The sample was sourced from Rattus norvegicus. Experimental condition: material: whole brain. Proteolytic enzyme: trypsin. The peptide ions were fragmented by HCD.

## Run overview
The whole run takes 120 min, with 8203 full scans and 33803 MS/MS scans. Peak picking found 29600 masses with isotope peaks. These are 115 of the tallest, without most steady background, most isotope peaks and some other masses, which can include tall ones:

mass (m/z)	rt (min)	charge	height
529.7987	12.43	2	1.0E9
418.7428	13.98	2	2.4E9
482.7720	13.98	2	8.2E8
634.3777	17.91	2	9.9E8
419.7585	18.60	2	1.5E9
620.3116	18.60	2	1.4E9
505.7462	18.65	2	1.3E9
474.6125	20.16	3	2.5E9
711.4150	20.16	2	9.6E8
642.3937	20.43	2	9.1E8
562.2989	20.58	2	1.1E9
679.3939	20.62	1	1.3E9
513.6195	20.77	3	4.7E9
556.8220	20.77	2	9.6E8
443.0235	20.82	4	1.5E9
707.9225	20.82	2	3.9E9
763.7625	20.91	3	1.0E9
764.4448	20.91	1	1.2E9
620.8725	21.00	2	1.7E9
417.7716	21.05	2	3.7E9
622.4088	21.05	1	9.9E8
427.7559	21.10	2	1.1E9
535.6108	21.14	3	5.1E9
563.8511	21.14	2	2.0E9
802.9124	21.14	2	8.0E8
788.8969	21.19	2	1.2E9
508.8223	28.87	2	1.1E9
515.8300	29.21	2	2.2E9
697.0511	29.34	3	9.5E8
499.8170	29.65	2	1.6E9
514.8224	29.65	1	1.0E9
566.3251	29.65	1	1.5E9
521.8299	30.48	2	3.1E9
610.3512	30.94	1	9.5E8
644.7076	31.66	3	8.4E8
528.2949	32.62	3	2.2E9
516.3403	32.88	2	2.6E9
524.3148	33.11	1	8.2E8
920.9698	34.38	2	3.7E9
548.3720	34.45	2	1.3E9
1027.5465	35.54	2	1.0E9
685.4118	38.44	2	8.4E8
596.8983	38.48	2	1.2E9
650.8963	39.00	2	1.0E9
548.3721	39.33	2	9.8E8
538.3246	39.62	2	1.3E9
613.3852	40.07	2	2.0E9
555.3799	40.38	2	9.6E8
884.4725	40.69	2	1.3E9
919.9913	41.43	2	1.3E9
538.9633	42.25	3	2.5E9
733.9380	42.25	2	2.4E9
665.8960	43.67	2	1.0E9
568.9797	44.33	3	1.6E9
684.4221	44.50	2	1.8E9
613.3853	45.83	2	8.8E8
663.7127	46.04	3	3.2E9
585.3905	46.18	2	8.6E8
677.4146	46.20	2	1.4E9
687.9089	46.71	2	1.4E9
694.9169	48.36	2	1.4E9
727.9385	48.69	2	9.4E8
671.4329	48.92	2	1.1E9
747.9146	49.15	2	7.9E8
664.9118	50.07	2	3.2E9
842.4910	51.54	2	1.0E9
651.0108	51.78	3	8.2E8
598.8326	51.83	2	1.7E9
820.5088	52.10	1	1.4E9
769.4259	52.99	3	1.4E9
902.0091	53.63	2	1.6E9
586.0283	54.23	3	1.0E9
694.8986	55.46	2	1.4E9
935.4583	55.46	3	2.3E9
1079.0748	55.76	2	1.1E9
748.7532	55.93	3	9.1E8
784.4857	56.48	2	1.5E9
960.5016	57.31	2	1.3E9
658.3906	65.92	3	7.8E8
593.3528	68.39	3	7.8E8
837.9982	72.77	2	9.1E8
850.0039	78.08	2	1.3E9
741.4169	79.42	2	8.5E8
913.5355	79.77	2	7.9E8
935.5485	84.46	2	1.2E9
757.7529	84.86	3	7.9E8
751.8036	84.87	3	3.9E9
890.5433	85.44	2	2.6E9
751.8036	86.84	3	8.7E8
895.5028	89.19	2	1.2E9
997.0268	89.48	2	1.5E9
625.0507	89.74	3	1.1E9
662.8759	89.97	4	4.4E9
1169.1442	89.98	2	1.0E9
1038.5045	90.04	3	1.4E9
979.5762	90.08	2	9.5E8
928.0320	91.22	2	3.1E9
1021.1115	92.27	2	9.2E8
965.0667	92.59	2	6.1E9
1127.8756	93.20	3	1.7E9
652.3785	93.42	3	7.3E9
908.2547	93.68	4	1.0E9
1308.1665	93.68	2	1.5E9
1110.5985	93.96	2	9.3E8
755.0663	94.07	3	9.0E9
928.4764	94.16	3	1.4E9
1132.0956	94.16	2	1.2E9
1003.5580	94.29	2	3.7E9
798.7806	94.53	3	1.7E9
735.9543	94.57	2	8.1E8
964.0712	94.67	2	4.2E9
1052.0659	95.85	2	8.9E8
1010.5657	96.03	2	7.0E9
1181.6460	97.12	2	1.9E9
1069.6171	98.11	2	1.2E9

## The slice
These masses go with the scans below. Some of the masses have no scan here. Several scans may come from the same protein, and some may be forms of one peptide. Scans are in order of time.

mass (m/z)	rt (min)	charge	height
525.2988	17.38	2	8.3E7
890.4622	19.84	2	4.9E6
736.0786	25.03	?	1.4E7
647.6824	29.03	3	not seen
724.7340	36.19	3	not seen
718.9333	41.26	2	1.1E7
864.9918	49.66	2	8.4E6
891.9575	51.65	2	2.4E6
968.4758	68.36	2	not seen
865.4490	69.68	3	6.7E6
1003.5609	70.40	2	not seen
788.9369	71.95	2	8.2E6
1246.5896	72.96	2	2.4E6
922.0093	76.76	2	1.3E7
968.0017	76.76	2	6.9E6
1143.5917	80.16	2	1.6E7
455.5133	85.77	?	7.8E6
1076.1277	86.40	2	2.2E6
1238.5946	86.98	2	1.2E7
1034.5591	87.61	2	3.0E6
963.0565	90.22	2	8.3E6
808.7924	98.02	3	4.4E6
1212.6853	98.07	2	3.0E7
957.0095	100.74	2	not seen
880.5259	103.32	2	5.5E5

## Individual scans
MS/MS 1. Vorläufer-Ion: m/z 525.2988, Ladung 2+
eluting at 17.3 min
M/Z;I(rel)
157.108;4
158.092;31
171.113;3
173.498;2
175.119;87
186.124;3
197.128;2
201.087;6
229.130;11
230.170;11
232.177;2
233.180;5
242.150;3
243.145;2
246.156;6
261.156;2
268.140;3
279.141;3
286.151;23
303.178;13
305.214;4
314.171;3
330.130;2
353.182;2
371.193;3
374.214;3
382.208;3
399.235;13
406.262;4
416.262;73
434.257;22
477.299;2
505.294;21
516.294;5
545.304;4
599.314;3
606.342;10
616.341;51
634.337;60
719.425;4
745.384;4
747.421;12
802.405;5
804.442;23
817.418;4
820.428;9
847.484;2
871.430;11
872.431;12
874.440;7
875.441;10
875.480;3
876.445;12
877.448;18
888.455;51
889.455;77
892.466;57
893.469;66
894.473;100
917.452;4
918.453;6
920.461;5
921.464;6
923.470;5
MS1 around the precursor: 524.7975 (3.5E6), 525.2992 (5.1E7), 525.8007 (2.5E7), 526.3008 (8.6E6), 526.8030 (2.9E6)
Hits: {"[TMTpro]-EAELGAR": 0.99}
Ions assigned: {"157.11": "y1-18", "158.09": "y1-17", "171.11": "int(LG)", "175.12": "y1", "201.09": "int(AE)", "229.13": "y2-17", "242.15": "int(LGA)", "246.16": "y2", "286.15": "y3-17", "303.18": "y3", "305.21": "tag ion", "314.17": "int(AEL)", "371.19": "int(AELG)", "399.24": "y4-17", "406.26": "a1", "416.26": "y4", "434.26": "b1", "477.30": "a2", "505.29": "b2", "516.29": "p-18^2", "545.30": "y5", "599.31": "y6-17", "606.34": "a3", "616.34": "y6", "634.34": "b3", "719.43": "a4", "747.42": "b4", "804.44": "b5", "847.48": "a6", "875.48": "b6"}

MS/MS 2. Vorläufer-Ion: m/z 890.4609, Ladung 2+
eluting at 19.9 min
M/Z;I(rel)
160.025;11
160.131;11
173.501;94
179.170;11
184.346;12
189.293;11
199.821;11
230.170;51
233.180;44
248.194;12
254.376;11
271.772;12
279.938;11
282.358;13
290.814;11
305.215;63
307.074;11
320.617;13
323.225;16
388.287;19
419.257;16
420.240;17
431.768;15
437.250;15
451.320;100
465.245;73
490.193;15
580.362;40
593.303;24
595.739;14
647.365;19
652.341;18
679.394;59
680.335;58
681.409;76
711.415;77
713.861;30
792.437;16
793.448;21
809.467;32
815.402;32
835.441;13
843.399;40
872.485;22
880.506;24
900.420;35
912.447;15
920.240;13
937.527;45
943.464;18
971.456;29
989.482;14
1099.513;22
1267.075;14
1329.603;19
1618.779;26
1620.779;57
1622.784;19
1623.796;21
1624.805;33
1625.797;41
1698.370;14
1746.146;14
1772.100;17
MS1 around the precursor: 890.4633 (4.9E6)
Hits: {"[TMTpro]-C[Carbamidomethyl]QSYGAQTEK[TMTpro]": 0.99}
Ions assigned: {"305.22": "tag ion", "437.25": "a1", "451.32": "y1", "465.25": "b1", "580.36": "y2", "593.30": "b2", "652.34": "a3", "680.34": "b3", "681.41": "y3", "792.44": "y4-17", "809.47": "y4", "815.40": "a4", "843.40": "b4", "880.51": "y5", "900.42": "b5", "937.53": "y6", "943.46": "a6", "971.46": "b6", "1099.51": "b7", "1329.60": "b9"}

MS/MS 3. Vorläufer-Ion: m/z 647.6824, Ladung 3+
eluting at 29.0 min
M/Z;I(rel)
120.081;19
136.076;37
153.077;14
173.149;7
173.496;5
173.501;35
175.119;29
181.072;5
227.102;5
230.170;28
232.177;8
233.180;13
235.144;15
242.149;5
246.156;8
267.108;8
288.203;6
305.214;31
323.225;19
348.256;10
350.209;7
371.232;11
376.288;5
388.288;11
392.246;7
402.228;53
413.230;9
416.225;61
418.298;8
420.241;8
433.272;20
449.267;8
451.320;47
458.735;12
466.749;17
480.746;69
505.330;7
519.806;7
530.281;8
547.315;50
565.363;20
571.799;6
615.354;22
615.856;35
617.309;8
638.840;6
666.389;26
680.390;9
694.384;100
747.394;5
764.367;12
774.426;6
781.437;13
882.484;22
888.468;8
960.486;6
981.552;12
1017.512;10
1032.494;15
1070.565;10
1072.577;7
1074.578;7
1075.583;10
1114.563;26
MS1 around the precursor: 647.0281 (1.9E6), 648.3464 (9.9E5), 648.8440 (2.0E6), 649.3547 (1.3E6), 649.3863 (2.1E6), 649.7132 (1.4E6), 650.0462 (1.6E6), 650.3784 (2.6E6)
Hits: {"[TMTpro]-GANFHEVTTDNK[TMTpro]": 0.99}
Ions assigned: {"120.08": "Imm-F", "267.11": "int(HE)", "305.21": "tag ion", "416.23": "b5^2", "433.27": "b2", "451.32": "y1", "480.75": "b6^2", "530.28": "b7^2", "547.32": "b3", "565.36": "y2", "571.80": "b8-18^2", "666.39": "a4", "680.39": "y3", "694.38": "b4", "781.44": "y4", "882.48": "y5", "960.49": "b6", "981.55": "y6"}

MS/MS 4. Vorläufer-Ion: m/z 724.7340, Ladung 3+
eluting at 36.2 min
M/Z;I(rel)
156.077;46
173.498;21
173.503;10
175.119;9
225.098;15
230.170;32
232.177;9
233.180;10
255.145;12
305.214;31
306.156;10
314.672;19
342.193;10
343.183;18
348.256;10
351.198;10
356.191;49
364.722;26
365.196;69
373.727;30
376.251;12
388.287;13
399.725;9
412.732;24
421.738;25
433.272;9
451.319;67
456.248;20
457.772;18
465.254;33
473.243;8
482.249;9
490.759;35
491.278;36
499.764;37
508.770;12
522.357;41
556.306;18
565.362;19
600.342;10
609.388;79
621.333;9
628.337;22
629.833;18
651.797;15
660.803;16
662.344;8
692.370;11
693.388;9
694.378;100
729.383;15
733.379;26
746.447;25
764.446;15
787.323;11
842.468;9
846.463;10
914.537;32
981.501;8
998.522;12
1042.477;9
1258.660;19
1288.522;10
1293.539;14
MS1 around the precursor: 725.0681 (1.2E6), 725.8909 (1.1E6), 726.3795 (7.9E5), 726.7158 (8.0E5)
Hits: {"[TMTpro]-ADHTLSSLEPAHSAK[TMTpro]": 0.99}
Ions assigned: {"225.10": "int(HS)", "305.21": "tag ion", "306.16": "int(PAH)", "314.67": "b3^2", "348.26": "a1", "356.19": "b4-18^2", "364.72": "y4-18^2", "365.20": "b4^2", "373.73": "y4^2", "376.25": "b1", "412.73": "b5-18^2", "421.74": "b5^2", "451.32": "y1", "456.25": "b6-18^2", "457.77": "y6^2", "465.25": "b6^2", "491.28": "b2", "499.76": "b7-18^2", "508.77": "b7^2", "522.36": "y2", "556.31": "b8-18^2", "600.34": "a3", "609.39": "y3", "628.34": "b3", "629.83": "b9^2", "729.38": "b4", "746.45": "y4", "842.47": "b5", "914.54": "y6", "998.52": "b7-18", "1258.66": "b9"}

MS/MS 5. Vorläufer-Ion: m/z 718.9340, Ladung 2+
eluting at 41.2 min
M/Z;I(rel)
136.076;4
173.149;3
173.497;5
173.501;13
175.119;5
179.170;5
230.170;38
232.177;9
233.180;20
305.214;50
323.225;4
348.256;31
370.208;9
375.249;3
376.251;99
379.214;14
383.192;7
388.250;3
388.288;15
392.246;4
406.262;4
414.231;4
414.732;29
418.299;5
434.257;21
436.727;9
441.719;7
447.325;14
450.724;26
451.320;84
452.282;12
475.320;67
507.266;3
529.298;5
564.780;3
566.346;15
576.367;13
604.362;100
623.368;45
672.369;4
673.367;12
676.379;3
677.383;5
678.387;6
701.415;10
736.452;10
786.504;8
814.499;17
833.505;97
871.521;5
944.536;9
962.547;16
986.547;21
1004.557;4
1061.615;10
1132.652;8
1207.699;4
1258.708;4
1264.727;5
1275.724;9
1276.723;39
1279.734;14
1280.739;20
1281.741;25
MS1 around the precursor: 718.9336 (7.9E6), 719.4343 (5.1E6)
Hits: {"[TMTpro]-AVEPLGDK[TMTpro]": 0.99}
Ions assigned: {"305.21": "tag ion", "348.26": "a1", "376.25": "b1", "383.19": "int(PLGD)", "447.33": "a2", "451.32": "y1", "475.32": "b2", "566.35": "y2", "576.37": "a3", "604.36": "b3", "623.37": "y3", "701.42": "b4", "736.45": "y4", "786.50": "a5", "814.50": "b5", "833.51": "y5", "871.52": "b6", "944.54": "y6-18", "962.55": "y6", "986.55": "b7", "1061.62": "y7"}

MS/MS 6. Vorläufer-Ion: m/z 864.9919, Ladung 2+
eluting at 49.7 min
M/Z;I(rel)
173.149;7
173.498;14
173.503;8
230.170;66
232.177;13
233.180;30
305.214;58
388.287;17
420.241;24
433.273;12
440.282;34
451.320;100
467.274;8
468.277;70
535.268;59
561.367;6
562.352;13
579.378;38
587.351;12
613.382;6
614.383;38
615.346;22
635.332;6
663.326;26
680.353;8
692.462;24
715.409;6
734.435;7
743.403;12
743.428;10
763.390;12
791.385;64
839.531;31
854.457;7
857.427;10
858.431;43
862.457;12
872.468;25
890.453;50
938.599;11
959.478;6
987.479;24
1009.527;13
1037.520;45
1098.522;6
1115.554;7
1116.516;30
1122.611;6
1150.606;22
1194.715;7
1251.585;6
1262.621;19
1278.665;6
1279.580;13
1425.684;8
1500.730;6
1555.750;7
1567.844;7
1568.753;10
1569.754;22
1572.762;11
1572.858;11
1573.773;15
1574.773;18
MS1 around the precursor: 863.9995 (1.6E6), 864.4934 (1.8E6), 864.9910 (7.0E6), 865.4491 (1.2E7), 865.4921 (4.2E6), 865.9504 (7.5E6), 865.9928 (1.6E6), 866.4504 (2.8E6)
Hits: {"[TMTpro]-DDQQVFIQK[TMTpro]": 0.99}
Ions assigned: {"305.21": "tag ion", "420.24": "b1", "451.32": "y1", "535.27": "b2", "561.37": "y2-18", "562.35": "y2-17", "579.38": "y2", "635.33": "a3", "663.33": "b3", "692.46": "y3", "763.39": "a4", "791.39": "b4", "839.53": "y4", "862.46": "a5", "890.45": "b5", "938.60": "y5", "1009.53": "a6", "1037.52": "b6", "1122.61": "a7", "1150.61": "b7", "1194.72": "y7", "1278.67": "b8"}
Probably co-isolated: [TMTpro]-YFQDEEYK[TMTpro], charge 2, m/z 865.45; its peaks: y2 614.38, b2 615.35, b3 743.40, y3 743.43, b4 858.43, y4 872.47, b5 987.48, y6 1115.55, b6 1116.52, y7 1262.62, b7 1279.58

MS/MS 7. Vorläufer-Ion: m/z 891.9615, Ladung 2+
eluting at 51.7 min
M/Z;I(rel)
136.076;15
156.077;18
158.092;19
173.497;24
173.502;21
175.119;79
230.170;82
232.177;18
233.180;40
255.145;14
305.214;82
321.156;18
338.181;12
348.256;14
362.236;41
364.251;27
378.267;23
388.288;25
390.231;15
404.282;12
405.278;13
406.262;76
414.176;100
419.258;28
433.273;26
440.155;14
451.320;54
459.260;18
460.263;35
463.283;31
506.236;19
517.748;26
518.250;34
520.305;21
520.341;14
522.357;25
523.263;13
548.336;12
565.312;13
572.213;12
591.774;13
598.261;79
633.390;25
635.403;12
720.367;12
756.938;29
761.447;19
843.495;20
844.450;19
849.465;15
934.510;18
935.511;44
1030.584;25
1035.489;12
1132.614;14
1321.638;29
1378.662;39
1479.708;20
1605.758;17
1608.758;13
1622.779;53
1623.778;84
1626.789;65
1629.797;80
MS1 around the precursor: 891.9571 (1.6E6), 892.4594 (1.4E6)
Hits: {"[TMTpro]-TGPC[Carbamidomethyl]EQGLLNAYR": 0.99}
Ions assigned: {"136.08": "Imm-Y", "158.09": "y1-17", "175.12": "y1", "305.21": "tag ion", "321.16": "y2-17", "338.18": "y2", "378.27": "a1", "406.26": "b1", "463.28": "b2", "506.24": "y4-17", "523.26": "y4", "720.37": "b4", "934.51": "y8"}

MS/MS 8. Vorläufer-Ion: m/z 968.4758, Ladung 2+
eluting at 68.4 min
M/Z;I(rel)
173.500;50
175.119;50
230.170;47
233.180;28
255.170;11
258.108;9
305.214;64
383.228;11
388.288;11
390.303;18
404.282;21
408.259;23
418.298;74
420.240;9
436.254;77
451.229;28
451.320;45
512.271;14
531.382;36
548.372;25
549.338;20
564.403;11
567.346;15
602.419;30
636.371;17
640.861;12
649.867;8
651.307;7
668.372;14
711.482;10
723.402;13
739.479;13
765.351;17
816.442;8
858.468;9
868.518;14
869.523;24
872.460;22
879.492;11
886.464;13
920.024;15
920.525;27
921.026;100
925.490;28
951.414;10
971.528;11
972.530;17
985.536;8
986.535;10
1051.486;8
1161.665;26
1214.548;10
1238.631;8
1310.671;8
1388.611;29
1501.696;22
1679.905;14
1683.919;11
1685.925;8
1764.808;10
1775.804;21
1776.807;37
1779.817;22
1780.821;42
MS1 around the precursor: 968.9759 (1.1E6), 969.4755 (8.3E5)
Hits: {"[TMTpro]-MISSYVGENAEFER": 0.99}
Ions assigned: {"175.12": "y1", "305.21": "tag ion", "408.26": "a1", "436.25": "b1", "451.23": "y3", "549.34": "b2", "636.37": "b3", "651.31": "y5", "723.40": "b4", "765.35": "y6", "858.47": "a5", "886.46": "b5", "951.41": "y8", "985.54": "b6", "986.54": "b6 iso1"}

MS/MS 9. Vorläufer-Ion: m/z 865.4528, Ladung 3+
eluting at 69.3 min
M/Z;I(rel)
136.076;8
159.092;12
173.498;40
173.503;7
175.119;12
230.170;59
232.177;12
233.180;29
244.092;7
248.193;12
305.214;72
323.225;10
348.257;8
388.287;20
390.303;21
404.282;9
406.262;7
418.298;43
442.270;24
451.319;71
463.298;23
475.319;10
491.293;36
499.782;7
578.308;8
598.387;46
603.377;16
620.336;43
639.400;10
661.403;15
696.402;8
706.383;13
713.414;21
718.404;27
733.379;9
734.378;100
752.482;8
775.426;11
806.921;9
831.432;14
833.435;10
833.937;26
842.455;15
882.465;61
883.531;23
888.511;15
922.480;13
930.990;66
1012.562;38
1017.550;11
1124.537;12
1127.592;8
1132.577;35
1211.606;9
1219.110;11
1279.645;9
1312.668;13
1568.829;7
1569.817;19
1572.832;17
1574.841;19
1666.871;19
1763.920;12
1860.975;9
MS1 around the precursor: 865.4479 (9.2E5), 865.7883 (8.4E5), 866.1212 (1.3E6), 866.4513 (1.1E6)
Hits: {"[TMTpro]-WENPPPSNAGLEDFERK[TMTpro]": 0.99}
Ions assigned: {"159.09": "Imm-W", "244.09": "int(EN)", "305.21": "tag ion", "442.27": "y4^2", "451.32": "y1", "463.30": "a1", "491.29": "b1", "499.78": "y5^2", "620.34": "b2", "706.38": "a3", "733.38": "y10-17^2", "734.38": "b3", "831.43": "b4", "833.94": "y12^2", "882.47": "y13^2", "883.53": "y4", "922.48": "y14-17^2", "930.99": "y14^2", "1127.59": "y6", "1279.65": "b9-18", "1569.82": "y11", "1666.87": "y12", "1763.92": "y13", "1860.98": "y14"}

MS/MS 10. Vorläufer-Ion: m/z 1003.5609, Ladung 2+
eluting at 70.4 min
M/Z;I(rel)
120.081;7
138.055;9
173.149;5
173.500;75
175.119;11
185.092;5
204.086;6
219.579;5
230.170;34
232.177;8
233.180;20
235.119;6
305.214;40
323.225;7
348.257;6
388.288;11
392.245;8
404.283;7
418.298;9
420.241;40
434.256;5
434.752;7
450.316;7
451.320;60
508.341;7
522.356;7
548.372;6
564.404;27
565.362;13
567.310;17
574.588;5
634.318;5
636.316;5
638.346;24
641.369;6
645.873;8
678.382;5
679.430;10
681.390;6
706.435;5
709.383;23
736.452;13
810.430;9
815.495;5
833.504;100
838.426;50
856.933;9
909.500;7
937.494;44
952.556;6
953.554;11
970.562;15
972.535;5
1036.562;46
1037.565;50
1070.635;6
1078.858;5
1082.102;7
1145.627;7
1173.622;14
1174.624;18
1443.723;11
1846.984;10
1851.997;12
Hits: {"[TMTpro]-DFAAEVVHPGDLK[TMTpro]": 0.99}
Ions assigned: {"120.08": "Imm-F", "235.12": "int(HP)", "305.21": "tag ion", "392.25": "a1", "420.24": "b1", "451.32": "y1", "564.40": "y2", "567.31": "b2", "638.35": "b3", "679.43": "y3", "681.39": "a4", "709.38": "b4", "736.45": "y4", "810.43": "a5", "815.50": "y5-18", "833.50": "y5", "838.43": "b5", "909.50": "a6", "937.49": "b6", "952.56": "y6-18", "970.56": "y6", "1036.56": "b7", "1037.57": "b7 iso1", "1145.63": "a8", "1173.62": "b8", "1174.62": "b8 iso1"}

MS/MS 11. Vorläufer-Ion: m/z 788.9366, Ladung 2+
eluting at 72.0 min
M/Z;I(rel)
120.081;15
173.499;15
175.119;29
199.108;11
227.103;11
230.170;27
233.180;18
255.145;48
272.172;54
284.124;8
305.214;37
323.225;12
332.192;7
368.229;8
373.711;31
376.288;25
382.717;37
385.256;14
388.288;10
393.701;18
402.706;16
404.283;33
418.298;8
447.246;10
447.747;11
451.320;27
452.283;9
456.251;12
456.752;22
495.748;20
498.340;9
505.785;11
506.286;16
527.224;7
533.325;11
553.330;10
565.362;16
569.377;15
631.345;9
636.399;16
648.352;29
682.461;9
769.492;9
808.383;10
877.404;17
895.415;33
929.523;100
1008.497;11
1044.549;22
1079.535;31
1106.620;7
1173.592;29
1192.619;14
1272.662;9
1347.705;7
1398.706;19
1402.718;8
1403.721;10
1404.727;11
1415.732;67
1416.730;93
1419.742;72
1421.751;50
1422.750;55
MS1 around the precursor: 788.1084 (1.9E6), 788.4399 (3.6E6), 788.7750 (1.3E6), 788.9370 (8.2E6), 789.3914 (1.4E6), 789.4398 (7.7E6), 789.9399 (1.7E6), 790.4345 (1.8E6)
Hits: {"[TMTpro]-VEDC[Carbamidomethyl]SIALLPR": 0.99}
Ions assigned: {"175.12": "y1", "255.15": "y2-17", "272.17": "y2", "305.21": "tag ion", "368.23": "y3-17", "376.29": "a1", "385.26": "y3", "404.28": "b1", "456.75": "y8-17^2", "498.34": "y4", "533.33": "b2", "569.38": "y5", "648.35": "b3", "682.46": "y6", "769.49": "y7", "808.38": "b4", "877.40": "b5-18", "895.42": "b5", "929.52": "y8", "1008.50": "b6", "1044.55": "y9", "1079.54": "b7", "1173.59": "y10", "1192.62": "b8"}

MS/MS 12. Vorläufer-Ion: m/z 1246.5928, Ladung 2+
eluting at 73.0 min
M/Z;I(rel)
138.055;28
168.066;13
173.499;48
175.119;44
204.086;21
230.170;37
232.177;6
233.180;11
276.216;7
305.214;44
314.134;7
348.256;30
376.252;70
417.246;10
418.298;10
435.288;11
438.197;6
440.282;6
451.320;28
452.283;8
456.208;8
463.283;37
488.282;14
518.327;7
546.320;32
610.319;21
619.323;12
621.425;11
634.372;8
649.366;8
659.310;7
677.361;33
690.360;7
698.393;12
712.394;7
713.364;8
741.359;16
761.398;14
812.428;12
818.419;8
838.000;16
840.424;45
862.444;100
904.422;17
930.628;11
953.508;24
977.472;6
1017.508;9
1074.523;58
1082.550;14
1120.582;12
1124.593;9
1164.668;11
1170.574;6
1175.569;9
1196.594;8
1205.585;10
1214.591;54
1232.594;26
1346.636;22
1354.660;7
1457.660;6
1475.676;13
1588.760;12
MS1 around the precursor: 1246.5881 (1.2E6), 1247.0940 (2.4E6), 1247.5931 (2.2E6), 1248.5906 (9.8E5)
Hits: {"[TMTpro]-ASM[Oxidation]MYLENGTPDTAAMALER": 0.95}
Ions assigned: {"175.12": "y1", "305.21": "tag ion", "314.13": "int(TPD)", "348.26": "a1", "376.25": "b1", "417.25": "y3", "435.29": "a2", "456.21": "int(PDTAA)", "463.28": "b2", "488.28": "y4", "546.32": "b3-64", "610.32": "b3", "619.32": "y5", "677.36": "b4-64", "690.36": "y6", "713.36": "a4", "741.36": "b4", "761.40": "y7", "840.42": "b5-64", "862.44": "y8", "904.42": "b5", "953.51": "b6-64", "977.47": "y9", "1017.51": "b6", "1074.52": "y10", "1082.55": "b7-64", "1175.57": "y11", "1196.59": "b8-64", "1214.59": "y12-18", "1232.59": "y12", "1346.64": "y13", "1354.66": "b10-64", "1457.66": "y14-18", "1475.68": "y14", "1588.76": "y15"}

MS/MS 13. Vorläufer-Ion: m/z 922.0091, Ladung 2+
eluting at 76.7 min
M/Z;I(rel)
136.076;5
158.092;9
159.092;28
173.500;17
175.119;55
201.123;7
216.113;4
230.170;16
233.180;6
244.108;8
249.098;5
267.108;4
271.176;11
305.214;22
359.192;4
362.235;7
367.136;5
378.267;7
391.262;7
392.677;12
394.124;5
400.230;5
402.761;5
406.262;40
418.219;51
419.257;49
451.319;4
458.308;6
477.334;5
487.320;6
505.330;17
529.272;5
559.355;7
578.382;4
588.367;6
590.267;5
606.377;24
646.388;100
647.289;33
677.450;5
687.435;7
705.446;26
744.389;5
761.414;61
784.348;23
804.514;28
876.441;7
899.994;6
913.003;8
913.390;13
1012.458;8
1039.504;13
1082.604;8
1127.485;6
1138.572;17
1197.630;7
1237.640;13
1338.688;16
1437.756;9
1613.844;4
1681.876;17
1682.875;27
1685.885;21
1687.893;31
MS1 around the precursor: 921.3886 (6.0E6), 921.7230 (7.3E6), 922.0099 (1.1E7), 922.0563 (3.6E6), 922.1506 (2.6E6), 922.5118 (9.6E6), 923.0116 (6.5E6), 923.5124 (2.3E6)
Hits: {"[TMTpro]-TVTVVYDDSTGLIR": 0.99}
Ions assigned: {"136.08": "Imm-Y", "158.09": "y1-17", "175.12": "y1", "201.12": "int(VT)", "271.18": "y2-17", "305.21": "tag ion", "359.19": "int(STGL)", "378.27": "a1", "394.12": "int(YDD)", "406.26": "b1", "458.31": "y4", "477.33": "a2", "487.32": "b2-18", "505.33": "b2", "559.36": "y5", "578.38": "a3", "588.37": "b3-18", "606.38": "b3", "646.39": "y6", "677.45": "a4", "687.44": "b4-18", "705.45": "b4", "744.39": "y7-17", "761.41": "y7", "804.51": "b5", "876.44": "y8", "913.00": "p-18^2", "1039.50": "y9", "1082.60": "b7", "1138.57": "y10", "1197.63": "b8", "1237.64": "y11", "1338.69": "y12", "1437.76": "y13"}

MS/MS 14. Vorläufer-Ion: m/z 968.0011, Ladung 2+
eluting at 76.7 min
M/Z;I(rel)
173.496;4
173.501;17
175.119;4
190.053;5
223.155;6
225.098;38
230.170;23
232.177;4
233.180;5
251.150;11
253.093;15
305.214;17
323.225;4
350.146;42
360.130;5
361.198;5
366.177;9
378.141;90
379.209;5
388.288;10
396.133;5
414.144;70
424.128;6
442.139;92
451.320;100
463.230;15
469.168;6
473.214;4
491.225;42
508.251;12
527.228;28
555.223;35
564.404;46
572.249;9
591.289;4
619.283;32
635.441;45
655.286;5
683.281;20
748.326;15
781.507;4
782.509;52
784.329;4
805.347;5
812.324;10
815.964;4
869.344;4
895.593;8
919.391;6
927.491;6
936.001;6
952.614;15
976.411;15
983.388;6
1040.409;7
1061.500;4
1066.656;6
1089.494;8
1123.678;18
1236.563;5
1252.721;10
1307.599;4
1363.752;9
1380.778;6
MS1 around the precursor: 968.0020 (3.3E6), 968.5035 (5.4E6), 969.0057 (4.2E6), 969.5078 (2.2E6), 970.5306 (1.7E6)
Hits: {"[Acetyl]-M[Oxidation]DHLQEGNGIFALK[TMTpro]": 0.99}
Ions assigned: {"190.05": "b1", "223.16": "int(HL-28)", "225.10": "int(DH-28)", "251.15": "int(HL)", "253.09": "int(DH)", "305.21": "tag ion", "366.18": "int(DHL)", "378.14": "b3-64", "379.21": "int(HLQ)", "414.14": "a3", "424.13": "b3-18", "442.14": "b3", "451.32": "y1", "491.23": "b4-64", "508.25": "int(HLQE)", "527.23": "a4", "555.22": "b4", "564.40": "y2", "619.28": "b5-64", "635.44": "y3", "655.29": "a5", "683.28": "b5", "748.33": "b6-64", "782.51": "y4", "784.33": "a6", "805.35": "b7-64", "812.32": "b6", "815.96": "y12^2", "869.34": "b7", "895.59": "y5", "919.39": "b8-64", "936.00": "p-64^2", "952.61": "y6", "976.41": "b9-64", "983.39": "b8", "1040.41": "b9", "1066.66": "y7", "1089.49": "b10-64", "1123.68": "y8", "1236.56": "b11-64", "1252.72": "y9", "1307.60": "b12-64", "1363.75": "y10-17", "1380.78": "y10"}

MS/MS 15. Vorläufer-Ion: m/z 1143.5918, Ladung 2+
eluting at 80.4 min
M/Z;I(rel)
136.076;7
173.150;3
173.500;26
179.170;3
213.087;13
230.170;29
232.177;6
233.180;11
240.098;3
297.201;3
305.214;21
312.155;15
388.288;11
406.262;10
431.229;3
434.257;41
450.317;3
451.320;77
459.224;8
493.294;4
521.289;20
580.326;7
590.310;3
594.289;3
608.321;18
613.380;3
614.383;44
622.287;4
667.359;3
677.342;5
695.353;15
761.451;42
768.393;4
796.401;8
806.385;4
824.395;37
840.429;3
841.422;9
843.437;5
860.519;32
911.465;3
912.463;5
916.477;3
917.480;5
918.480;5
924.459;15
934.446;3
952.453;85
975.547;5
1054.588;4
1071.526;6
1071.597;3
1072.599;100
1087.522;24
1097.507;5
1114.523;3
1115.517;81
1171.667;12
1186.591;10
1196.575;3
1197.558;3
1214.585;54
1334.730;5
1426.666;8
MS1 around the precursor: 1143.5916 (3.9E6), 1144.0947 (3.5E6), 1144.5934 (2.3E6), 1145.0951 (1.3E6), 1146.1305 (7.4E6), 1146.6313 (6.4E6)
Hits: {"[TMTpro]-ESSSEQYVPDVFYK[TMTpro]": 0.99}
Ions assigned: {"136.08": "Imm-Y", "213.09": "int(PD)", "305.21": "tag ion", "312.16": "int(VPD)", "406.26": "a1", "434.26": "b1", "451.32": "y1", "459.22": "int(PDVF)", "493.29": "a2", "521.29": "b2", "580.33": "a3", "590.31": "b3-18", "608.32": "b3", "614.38": "y2", "622.29": "int(PDVFY)", "667.36": "a4", "677.34": "b4-18", "695.35": "b4", "761.45": "y3", "796.40": "a5", "806.39": "b5-18", "824.40": "b5", "860.52": "y4", "924.46": "a6", "934.45": "b6-18", "952.45": "b6", "975.55": "y5", "1054.59": "y6-18", "1072.60": "y6", "1087.52": "a7", "1097.51": "b7-18", "1115.52": "b7", "1171.67": "y7", "1186.59": "a8", "1196.58": "b8-18", "1197.56": "b8-17", "1214.59": "b8", "1334.73": "y8", "1426.67": "b10"}

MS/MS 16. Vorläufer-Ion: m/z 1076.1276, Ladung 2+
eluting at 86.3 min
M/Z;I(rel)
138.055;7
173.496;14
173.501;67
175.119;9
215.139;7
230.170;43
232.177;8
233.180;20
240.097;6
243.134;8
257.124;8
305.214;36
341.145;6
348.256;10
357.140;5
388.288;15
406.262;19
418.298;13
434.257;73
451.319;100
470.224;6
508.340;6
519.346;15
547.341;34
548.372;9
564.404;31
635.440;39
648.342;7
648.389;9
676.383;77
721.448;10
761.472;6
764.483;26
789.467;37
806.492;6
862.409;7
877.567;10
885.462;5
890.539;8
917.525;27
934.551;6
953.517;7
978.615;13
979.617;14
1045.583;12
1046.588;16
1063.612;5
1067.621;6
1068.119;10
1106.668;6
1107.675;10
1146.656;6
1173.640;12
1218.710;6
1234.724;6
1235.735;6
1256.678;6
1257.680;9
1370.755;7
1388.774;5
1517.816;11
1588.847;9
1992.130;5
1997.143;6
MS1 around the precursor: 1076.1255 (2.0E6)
Hits: {"[TMTpro]-EIELQQQTIEALK[TMTpro]": 0.99}
Ions assigned: {"215.14": "int(TI)", "243.13": "int(IE)", "257.12": "int(QQ)", "305.21": "tag ion", "406.26": "a1", "434.26": "b1", "451.32": "y1", "519.35": "a2", "547.34": "b2", "564.40": "y2", "635.44": "y3", "648.39": "a3", "676.38": "b3", "761.47": "a4", "764.48": "y4", "789.47": "b4", "877.57": "y5", "917.53": "b5", "978.62": "y6", "979.62": "y6 iso1", "1045.58": "b6", "1067.62": "p-17^2", "1068.12": "p-17^2 iso1", "1106.67": "y7", "1173.64": "b7", "1234.72": "y8", "1235.74": "y8 iso1", "1256.68": "b8-18", "1257.68": "b8-18 iso1", "1370.76": "b9-17"}

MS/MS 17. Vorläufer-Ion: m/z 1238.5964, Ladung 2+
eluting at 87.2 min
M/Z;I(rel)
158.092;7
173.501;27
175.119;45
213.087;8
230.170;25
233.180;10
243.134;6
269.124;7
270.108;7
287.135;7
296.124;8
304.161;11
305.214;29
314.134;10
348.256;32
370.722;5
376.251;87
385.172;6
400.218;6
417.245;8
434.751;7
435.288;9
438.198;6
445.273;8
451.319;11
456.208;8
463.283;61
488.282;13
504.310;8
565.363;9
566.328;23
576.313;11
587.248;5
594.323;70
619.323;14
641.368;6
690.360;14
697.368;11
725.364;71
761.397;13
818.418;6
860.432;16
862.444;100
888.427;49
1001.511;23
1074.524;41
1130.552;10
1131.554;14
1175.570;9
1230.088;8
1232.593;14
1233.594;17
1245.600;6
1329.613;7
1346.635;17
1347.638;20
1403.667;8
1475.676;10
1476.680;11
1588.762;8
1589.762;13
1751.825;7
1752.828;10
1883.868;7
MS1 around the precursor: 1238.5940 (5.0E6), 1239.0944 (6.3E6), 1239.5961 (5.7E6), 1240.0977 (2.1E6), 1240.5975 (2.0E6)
Relative to scan 12, the neutral mass is about 15.99 Da lighter. Recurring here: that scan's y7, y8, y10, y11, y12, y13, y14 and y15. Shifted by that mass: that scan's b3 to 594.32, b4 to 725.36, b5 to 888.43, b6 to 1001.51.
Hits: {"[TMTpro]-ASMMYLENGTPDTAAMALER": 0.99}
Ions assigned: {"158.09": "y1-17", "175.12": "y1", "213.09": "int(PD)", "243.13": "int(LE)", "287.14": "y2-17", "296.12": "int(TPD-18)", "304.16": "y2", "305.21": "tag ion", "314.13": "int(TPD)", "348.26": "a1", "376.25": "b1", "385.17": "int(PDTA)", "400.22": "y3-17", "417.25": "y3", "435.29": "a2", "445.27": "b2-18", "456.21": "int(PDTAA)", "463.28": "b2", "488.28": "y4", "566.33": "a3", "576.31": "b3-18", "587.25": "int(PDTAAM)", "594.32": "b3", "619.32": "y5", "690.36": "y6", "697.37": "a4", "725.36": "b4", "761.40": "y7", "860.43": "a5", "862.44": "y8", "888.43": "b5", "1001.51": "b6", "1074.52": "y10", "1130.55": "b7", "1131.55": "b7 iso1", "1175.57": "y11", "1230.09": "p-17^2", "1232.59": "y12", "1233.59": "y12 iso1", "1329.61": "y13-17", "1346.64": "y13", "1347.64": "y13 iso1", "1475.68": "y14", "1476.68": "y14 iso1", "1588.76": "y15", "1589.76": "y15 iso1", "1751.83": "y16", "1752.83": "y16 iso1"}

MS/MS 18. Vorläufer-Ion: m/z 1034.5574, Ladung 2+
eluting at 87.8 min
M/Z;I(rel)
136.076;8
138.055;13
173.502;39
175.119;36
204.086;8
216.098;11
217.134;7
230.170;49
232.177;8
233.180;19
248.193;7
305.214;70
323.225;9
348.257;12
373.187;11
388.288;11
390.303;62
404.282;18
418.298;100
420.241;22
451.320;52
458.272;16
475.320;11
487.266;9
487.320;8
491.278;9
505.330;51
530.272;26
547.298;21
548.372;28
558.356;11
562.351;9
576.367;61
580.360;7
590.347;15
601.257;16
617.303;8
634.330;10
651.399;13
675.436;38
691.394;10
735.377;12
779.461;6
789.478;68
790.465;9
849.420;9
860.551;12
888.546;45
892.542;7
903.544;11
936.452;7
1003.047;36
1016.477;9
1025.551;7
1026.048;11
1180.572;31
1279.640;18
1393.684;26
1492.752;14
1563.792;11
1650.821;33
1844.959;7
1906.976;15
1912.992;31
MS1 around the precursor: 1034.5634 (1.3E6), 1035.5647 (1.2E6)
Hits: {"[TMTpro]-ISAVNVFPSNTSPFQR": 0.99}
Ions assigned: {"175.12": "y1", "216.10": "int(NT)", "305.21": "tag ion", "373.19": "int(PFQ)", "390.30": "a1", "418.30": "b1", "487.32": "b2-18", "505.33": "b2", "530.27": "y4-17", "547.30": "y4", "548.37": "a3", "558.36": "b3-18", "576.37": "b3", "617.30": "y5-17", "634.33": "y5", "675.44": "b4", "735.38": "y6", "789.48": "b5", "849.42": "y7", "860.55": "a6", "888.55": "b6", "936.45": "y8", "1016.48": "y9-17", "1025.55": "p-18^2", "1026.05": "p-17^2", "1180.57": "y10", "1279.64": "y11", "1393.68": "y12", "1492.75": "y13", "1563.79": "y14", "1650.82": "y15"}

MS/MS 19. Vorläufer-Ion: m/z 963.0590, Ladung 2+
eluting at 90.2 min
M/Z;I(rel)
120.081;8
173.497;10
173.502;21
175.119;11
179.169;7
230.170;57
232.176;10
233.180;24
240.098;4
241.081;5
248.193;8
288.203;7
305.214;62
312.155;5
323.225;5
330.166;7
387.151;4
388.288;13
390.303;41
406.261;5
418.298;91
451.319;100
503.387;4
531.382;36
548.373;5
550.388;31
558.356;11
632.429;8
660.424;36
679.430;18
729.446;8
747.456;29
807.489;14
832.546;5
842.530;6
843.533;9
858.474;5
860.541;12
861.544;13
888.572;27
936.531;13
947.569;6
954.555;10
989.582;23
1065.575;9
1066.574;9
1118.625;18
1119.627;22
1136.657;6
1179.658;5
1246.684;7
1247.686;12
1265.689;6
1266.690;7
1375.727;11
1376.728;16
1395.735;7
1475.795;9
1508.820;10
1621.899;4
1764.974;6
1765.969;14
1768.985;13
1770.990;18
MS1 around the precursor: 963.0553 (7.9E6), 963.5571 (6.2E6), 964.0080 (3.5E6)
Hits: {"[TMTpro]-LLESLEEQEVK[TMTpro]": 0.99}
Ions assigned: {"305.21": "tag ion", "312.16": "int(LES-18)", "330.17": "int(LES)", "387.15": "int(EEQ)", "390.30": "a1", "418.30": "b1", "451.32": "y1", "503.39": "a2", "531.38": "b2", "550.39": "y2", "632.43": "a3", "660.42": "b3", "679.43": "y3", "729.45": "b4-18", "747.46": "b4", "807.49": "y4", "832.55": "a5", "842.53": "b5-18", "860.54": "b5", "936.53": "y5", "989.58": "b6", "1065.58": "y6", "1066.57": "y6 iso1", "1118.63": "b7", "1119.63": "b7 iso1", "1246.68": "b8", "1247.69": "y8-18", "1265.69": "y8", "1266.69": "y8 iso1", "1375.73": "b9", "1376.73": "y9-18"}

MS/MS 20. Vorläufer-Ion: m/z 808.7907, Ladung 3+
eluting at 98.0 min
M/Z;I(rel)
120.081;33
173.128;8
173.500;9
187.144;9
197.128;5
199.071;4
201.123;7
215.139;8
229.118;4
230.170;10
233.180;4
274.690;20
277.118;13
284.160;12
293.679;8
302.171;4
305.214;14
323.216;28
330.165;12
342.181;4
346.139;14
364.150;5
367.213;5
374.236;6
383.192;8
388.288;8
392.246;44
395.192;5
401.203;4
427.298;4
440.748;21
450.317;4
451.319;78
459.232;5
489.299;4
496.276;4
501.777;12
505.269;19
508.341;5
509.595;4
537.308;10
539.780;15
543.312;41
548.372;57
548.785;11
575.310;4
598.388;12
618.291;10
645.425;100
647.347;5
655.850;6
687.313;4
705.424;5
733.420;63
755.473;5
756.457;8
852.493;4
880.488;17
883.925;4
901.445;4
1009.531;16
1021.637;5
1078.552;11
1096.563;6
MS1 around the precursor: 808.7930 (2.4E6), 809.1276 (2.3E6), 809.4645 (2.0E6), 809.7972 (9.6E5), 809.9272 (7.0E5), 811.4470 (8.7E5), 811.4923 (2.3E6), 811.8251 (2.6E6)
Hits: {"[TMTpro]-SPPFFESLTLDLQPPK[TMTpro]": 0.99}
Ions assigned: {"120.08": "Imm-F", "173.13": "int(SL-28)", "187.14": "int(LT-28)", "197.13": "int(LT-18)", "201.12": "int(SL)", "215.14": "int(LT)", "229.12": "int(LD)", "274.69": "y2^2", "277.12": "int(FE)", "284.16": "int(SLT-18)", "302.17": "int(SLT)", "305.21": "tag ion", "323.22": "y3^2", "330.17": "int(ESL)", "342.18": "int(PPF)", "346.14": "int(FES-18)", "364.15": "int(FES)", "392.25": "b1", "451.32": "y1", "489.30": "b2", "548.37": "y2", "618.29": "int(PPFFE)", "645.43": "y3", "705.42": "a4", "733.42": "b4", "755.47": "y4-18", "756.46": "y4-17", "852.49": "a5", "880.49": "b5", "1009.53": "b6", "1078.55": "b7-18", "1096.56": "b7"}

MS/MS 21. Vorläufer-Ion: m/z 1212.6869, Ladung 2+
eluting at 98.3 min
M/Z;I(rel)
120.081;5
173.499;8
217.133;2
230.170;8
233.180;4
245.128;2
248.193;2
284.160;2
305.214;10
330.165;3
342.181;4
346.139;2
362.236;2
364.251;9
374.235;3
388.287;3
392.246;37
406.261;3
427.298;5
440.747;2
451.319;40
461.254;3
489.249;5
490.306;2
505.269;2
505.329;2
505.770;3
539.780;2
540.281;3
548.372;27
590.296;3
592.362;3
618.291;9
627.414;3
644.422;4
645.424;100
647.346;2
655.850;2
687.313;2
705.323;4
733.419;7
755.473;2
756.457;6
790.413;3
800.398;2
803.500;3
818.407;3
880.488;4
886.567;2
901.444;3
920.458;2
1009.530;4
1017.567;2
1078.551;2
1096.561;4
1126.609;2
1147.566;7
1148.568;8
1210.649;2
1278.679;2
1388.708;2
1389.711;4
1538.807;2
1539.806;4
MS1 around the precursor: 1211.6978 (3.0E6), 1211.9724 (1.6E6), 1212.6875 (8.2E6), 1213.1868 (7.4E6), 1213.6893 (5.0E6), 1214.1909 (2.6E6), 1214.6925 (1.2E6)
Same neutral mass as scan 20, in a different charge state and at about the same time. The peaks in common include scan 20's b1, b4, b5, b6, b7, y1, y2 and y3.
Hits: {"[TMTpro]-SPPFFESLTLDLQPPK[TMTpro]": 0.99}
Ions assigned: {"120.08": "Imm-F", "217.13": "int(PF-28)", "245.13": "int(PF)", "305.21": "tag ion", "330.17": "int(ESL)", "342.18": "int(PPF)", "364.25": "a1", "392.25": "b1", "451.32": "y1", "489.25": "int(PPFF)", "548.37": "y2", "618.29": "int(PPFFE)", "627.41": "y3-18", "645.42": "y3", "705.32": "int(PPFFES)", "733.42": "b4", "755.47": "y4-18", "756.46": "y4-17", "880.49": "b5", "886.57": "y5", "1009.53": "b6", "1078.55": "b7-18", "1096.56": "b7", "1538.81": "b11"}

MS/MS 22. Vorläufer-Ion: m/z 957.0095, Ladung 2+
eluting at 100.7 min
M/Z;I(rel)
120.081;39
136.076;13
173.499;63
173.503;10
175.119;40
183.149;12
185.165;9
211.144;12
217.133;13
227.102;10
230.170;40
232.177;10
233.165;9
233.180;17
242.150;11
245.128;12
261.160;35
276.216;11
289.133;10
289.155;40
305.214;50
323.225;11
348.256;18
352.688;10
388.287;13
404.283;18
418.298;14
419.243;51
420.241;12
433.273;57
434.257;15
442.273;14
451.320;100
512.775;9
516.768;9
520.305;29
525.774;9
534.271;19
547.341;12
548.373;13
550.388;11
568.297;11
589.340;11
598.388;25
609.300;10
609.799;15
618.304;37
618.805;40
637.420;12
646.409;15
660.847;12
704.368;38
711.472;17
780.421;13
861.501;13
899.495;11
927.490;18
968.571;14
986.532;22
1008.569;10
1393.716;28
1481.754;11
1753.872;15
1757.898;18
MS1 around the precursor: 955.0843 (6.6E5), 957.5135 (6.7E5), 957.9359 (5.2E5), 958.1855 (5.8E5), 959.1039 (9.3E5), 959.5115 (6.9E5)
Hits: {"[TMTpro]-QSPYFPLLEDLMR": 0.90}
Ions assigned: {"120.08": "Imm-F", "136.08": "Imm-Y", "175.12": "y1", "289.13": "y2-17", "305.21": "tag ion", "419.24": "y3", "433.27": "b1", "520.31": "b2", "534.27": "y4", "568.30": "int(PLLED)", "780.42": "b4", "899.50": "a5", "927.49": "b5", "986.53": "y8", "1393.72": "y11"}

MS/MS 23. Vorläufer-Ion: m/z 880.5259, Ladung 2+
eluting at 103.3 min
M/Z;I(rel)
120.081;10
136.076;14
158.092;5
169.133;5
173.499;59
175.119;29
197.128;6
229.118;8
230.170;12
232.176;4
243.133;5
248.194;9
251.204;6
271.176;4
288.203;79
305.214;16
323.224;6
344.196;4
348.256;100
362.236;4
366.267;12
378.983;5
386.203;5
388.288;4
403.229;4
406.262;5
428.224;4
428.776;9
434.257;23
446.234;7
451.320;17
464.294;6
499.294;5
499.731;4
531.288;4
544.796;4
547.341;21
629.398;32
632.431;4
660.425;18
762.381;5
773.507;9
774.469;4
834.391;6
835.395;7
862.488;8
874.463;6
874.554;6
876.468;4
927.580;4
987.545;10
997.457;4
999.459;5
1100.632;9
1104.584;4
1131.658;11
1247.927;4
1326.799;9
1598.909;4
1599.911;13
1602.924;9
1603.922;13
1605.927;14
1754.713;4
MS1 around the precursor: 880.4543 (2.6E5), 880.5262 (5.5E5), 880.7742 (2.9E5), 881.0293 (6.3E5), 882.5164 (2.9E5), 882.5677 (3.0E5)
Hits: {"[TMTpro]-ELLLTAADLLDLR": 0.99}
Ions assigned: {"158.09": "y1-17", "175.12": "y1", "271.18": "y2-17", "288.20": "y2", "305.21": "tag ion", "386.20": "y3-17", "403.23": "y3", "406.26": "a1", "434.26": "b1", "547.34": "b2", "629.40": "y5", "632.43": "a3", "660.43": "b3", "773.51": "b4", "874.55": "b5", "927.58": "b6-18", "987.55": "y9", "1100.63": "y10", "1131.66": "b8", "1326.80": "y12"}

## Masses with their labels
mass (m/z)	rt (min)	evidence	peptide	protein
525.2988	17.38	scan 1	[TMTpro]-EAELGAR	Pabpc1
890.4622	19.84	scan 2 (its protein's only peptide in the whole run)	[TMTpro]-C[Carbamidomethyl]QSYGAQTEK[TMTpro]	Hap1 (rests on one peptide)
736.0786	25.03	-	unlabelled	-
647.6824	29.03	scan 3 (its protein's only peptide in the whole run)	[TMTpro]-GANFHEVTTDNK[TMTpro]	Glra3 (rests on one peptide)
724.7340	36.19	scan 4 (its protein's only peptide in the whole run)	[TMTpro]-ADHTLSSLEPAHSAK[TMTpro]	Brox (rests on one peptide)
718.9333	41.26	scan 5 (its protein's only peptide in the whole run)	[TMTpro]-AVEPLGDK[TMTpro]	Apoa4 (rests on one peptide)
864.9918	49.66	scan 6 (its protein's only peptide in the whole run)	[TMTpro]-DDQQVFIQK[TMTpro]	Shkbp1 (rests on one peptide)
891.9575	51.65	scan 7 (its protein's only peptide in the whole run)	[TMTpro]-TGPC[Carbamidomethyl]EQGLLNAYR	Frmd8 (rests on one peptide)
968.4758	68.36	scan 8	[TMTpro]-MISSYVGENAEFER	Oxct1
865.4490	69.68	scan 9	[TMTpro]-WENPPPSNAGLEDFERK[TMTpro]	Prkacb
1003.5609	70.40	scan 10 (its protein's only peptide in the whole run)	[TMTpro]-DFAAEVVHPGDLK[TMTpro]	Yars1 (rests on one peptide)
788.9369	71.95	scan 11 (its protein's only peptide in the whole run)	[TMTpro]-VEDC[Carbamidomethyl]SIALLPR	Ptprm (rests on one peptide)
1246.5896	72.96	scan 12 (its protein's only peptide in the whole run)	[TMTpro]-ASM[Oxidation]MYLENGTPDTAAMALER	Napg (rests on one peptide)
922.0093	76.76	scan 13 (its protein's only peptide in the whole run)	[TMTpro]-TVTVVYDDSTGLIR	Grik2 (rests on one peptide)
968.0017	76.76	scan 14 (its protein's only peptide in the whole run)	[Acetyl]-M[Oxidation]DHLQEGNGIFALK[TMTpro]	Serpinb6a (rests on one peptide)
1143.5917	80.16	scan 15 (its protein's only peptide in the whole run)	[TMTpro]-ESSSEQYVPDVFYK[TMTpro]	Nploc4 (rests on one peptide)
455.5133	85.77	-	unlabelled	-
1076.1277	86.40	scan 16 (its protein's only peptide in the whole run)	[TMTpro]-EIELQQQTIEALK[TMTpro]	Kank1 (rests on one peptide)
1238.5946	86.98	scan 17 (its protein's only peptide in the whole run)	[TMTpro]-ASMMYLENGTPDTAAMALER	Napg (rests on one peptide)
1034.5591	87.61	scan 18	[TMTpro]-ISAVNVFPSNTSPFQR	Wdfy3
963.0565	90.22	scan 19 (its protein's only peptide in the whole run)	[TMTpro]-LLESLEEQEVK[TMTpro]	Ankrd46 (rests on one peptide)
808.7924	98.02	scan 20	[TMTpro]-SPPFFESLTLDLQPPK[TMTpro]	Aco1
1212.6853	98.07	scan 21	[TMTpro]-SPPFFESLTLDLQPPK[TMTpro]	Aco1
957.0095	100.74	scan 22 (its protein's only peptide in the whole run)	[TMTpro]-QSPYFPLLEDLMR	Camsap1 (rests on one peptide)
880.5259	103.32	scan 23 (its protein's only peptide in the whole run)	[TMTpro]-ELLLTAADLLDLR	Ttc28 (rests on one peptide)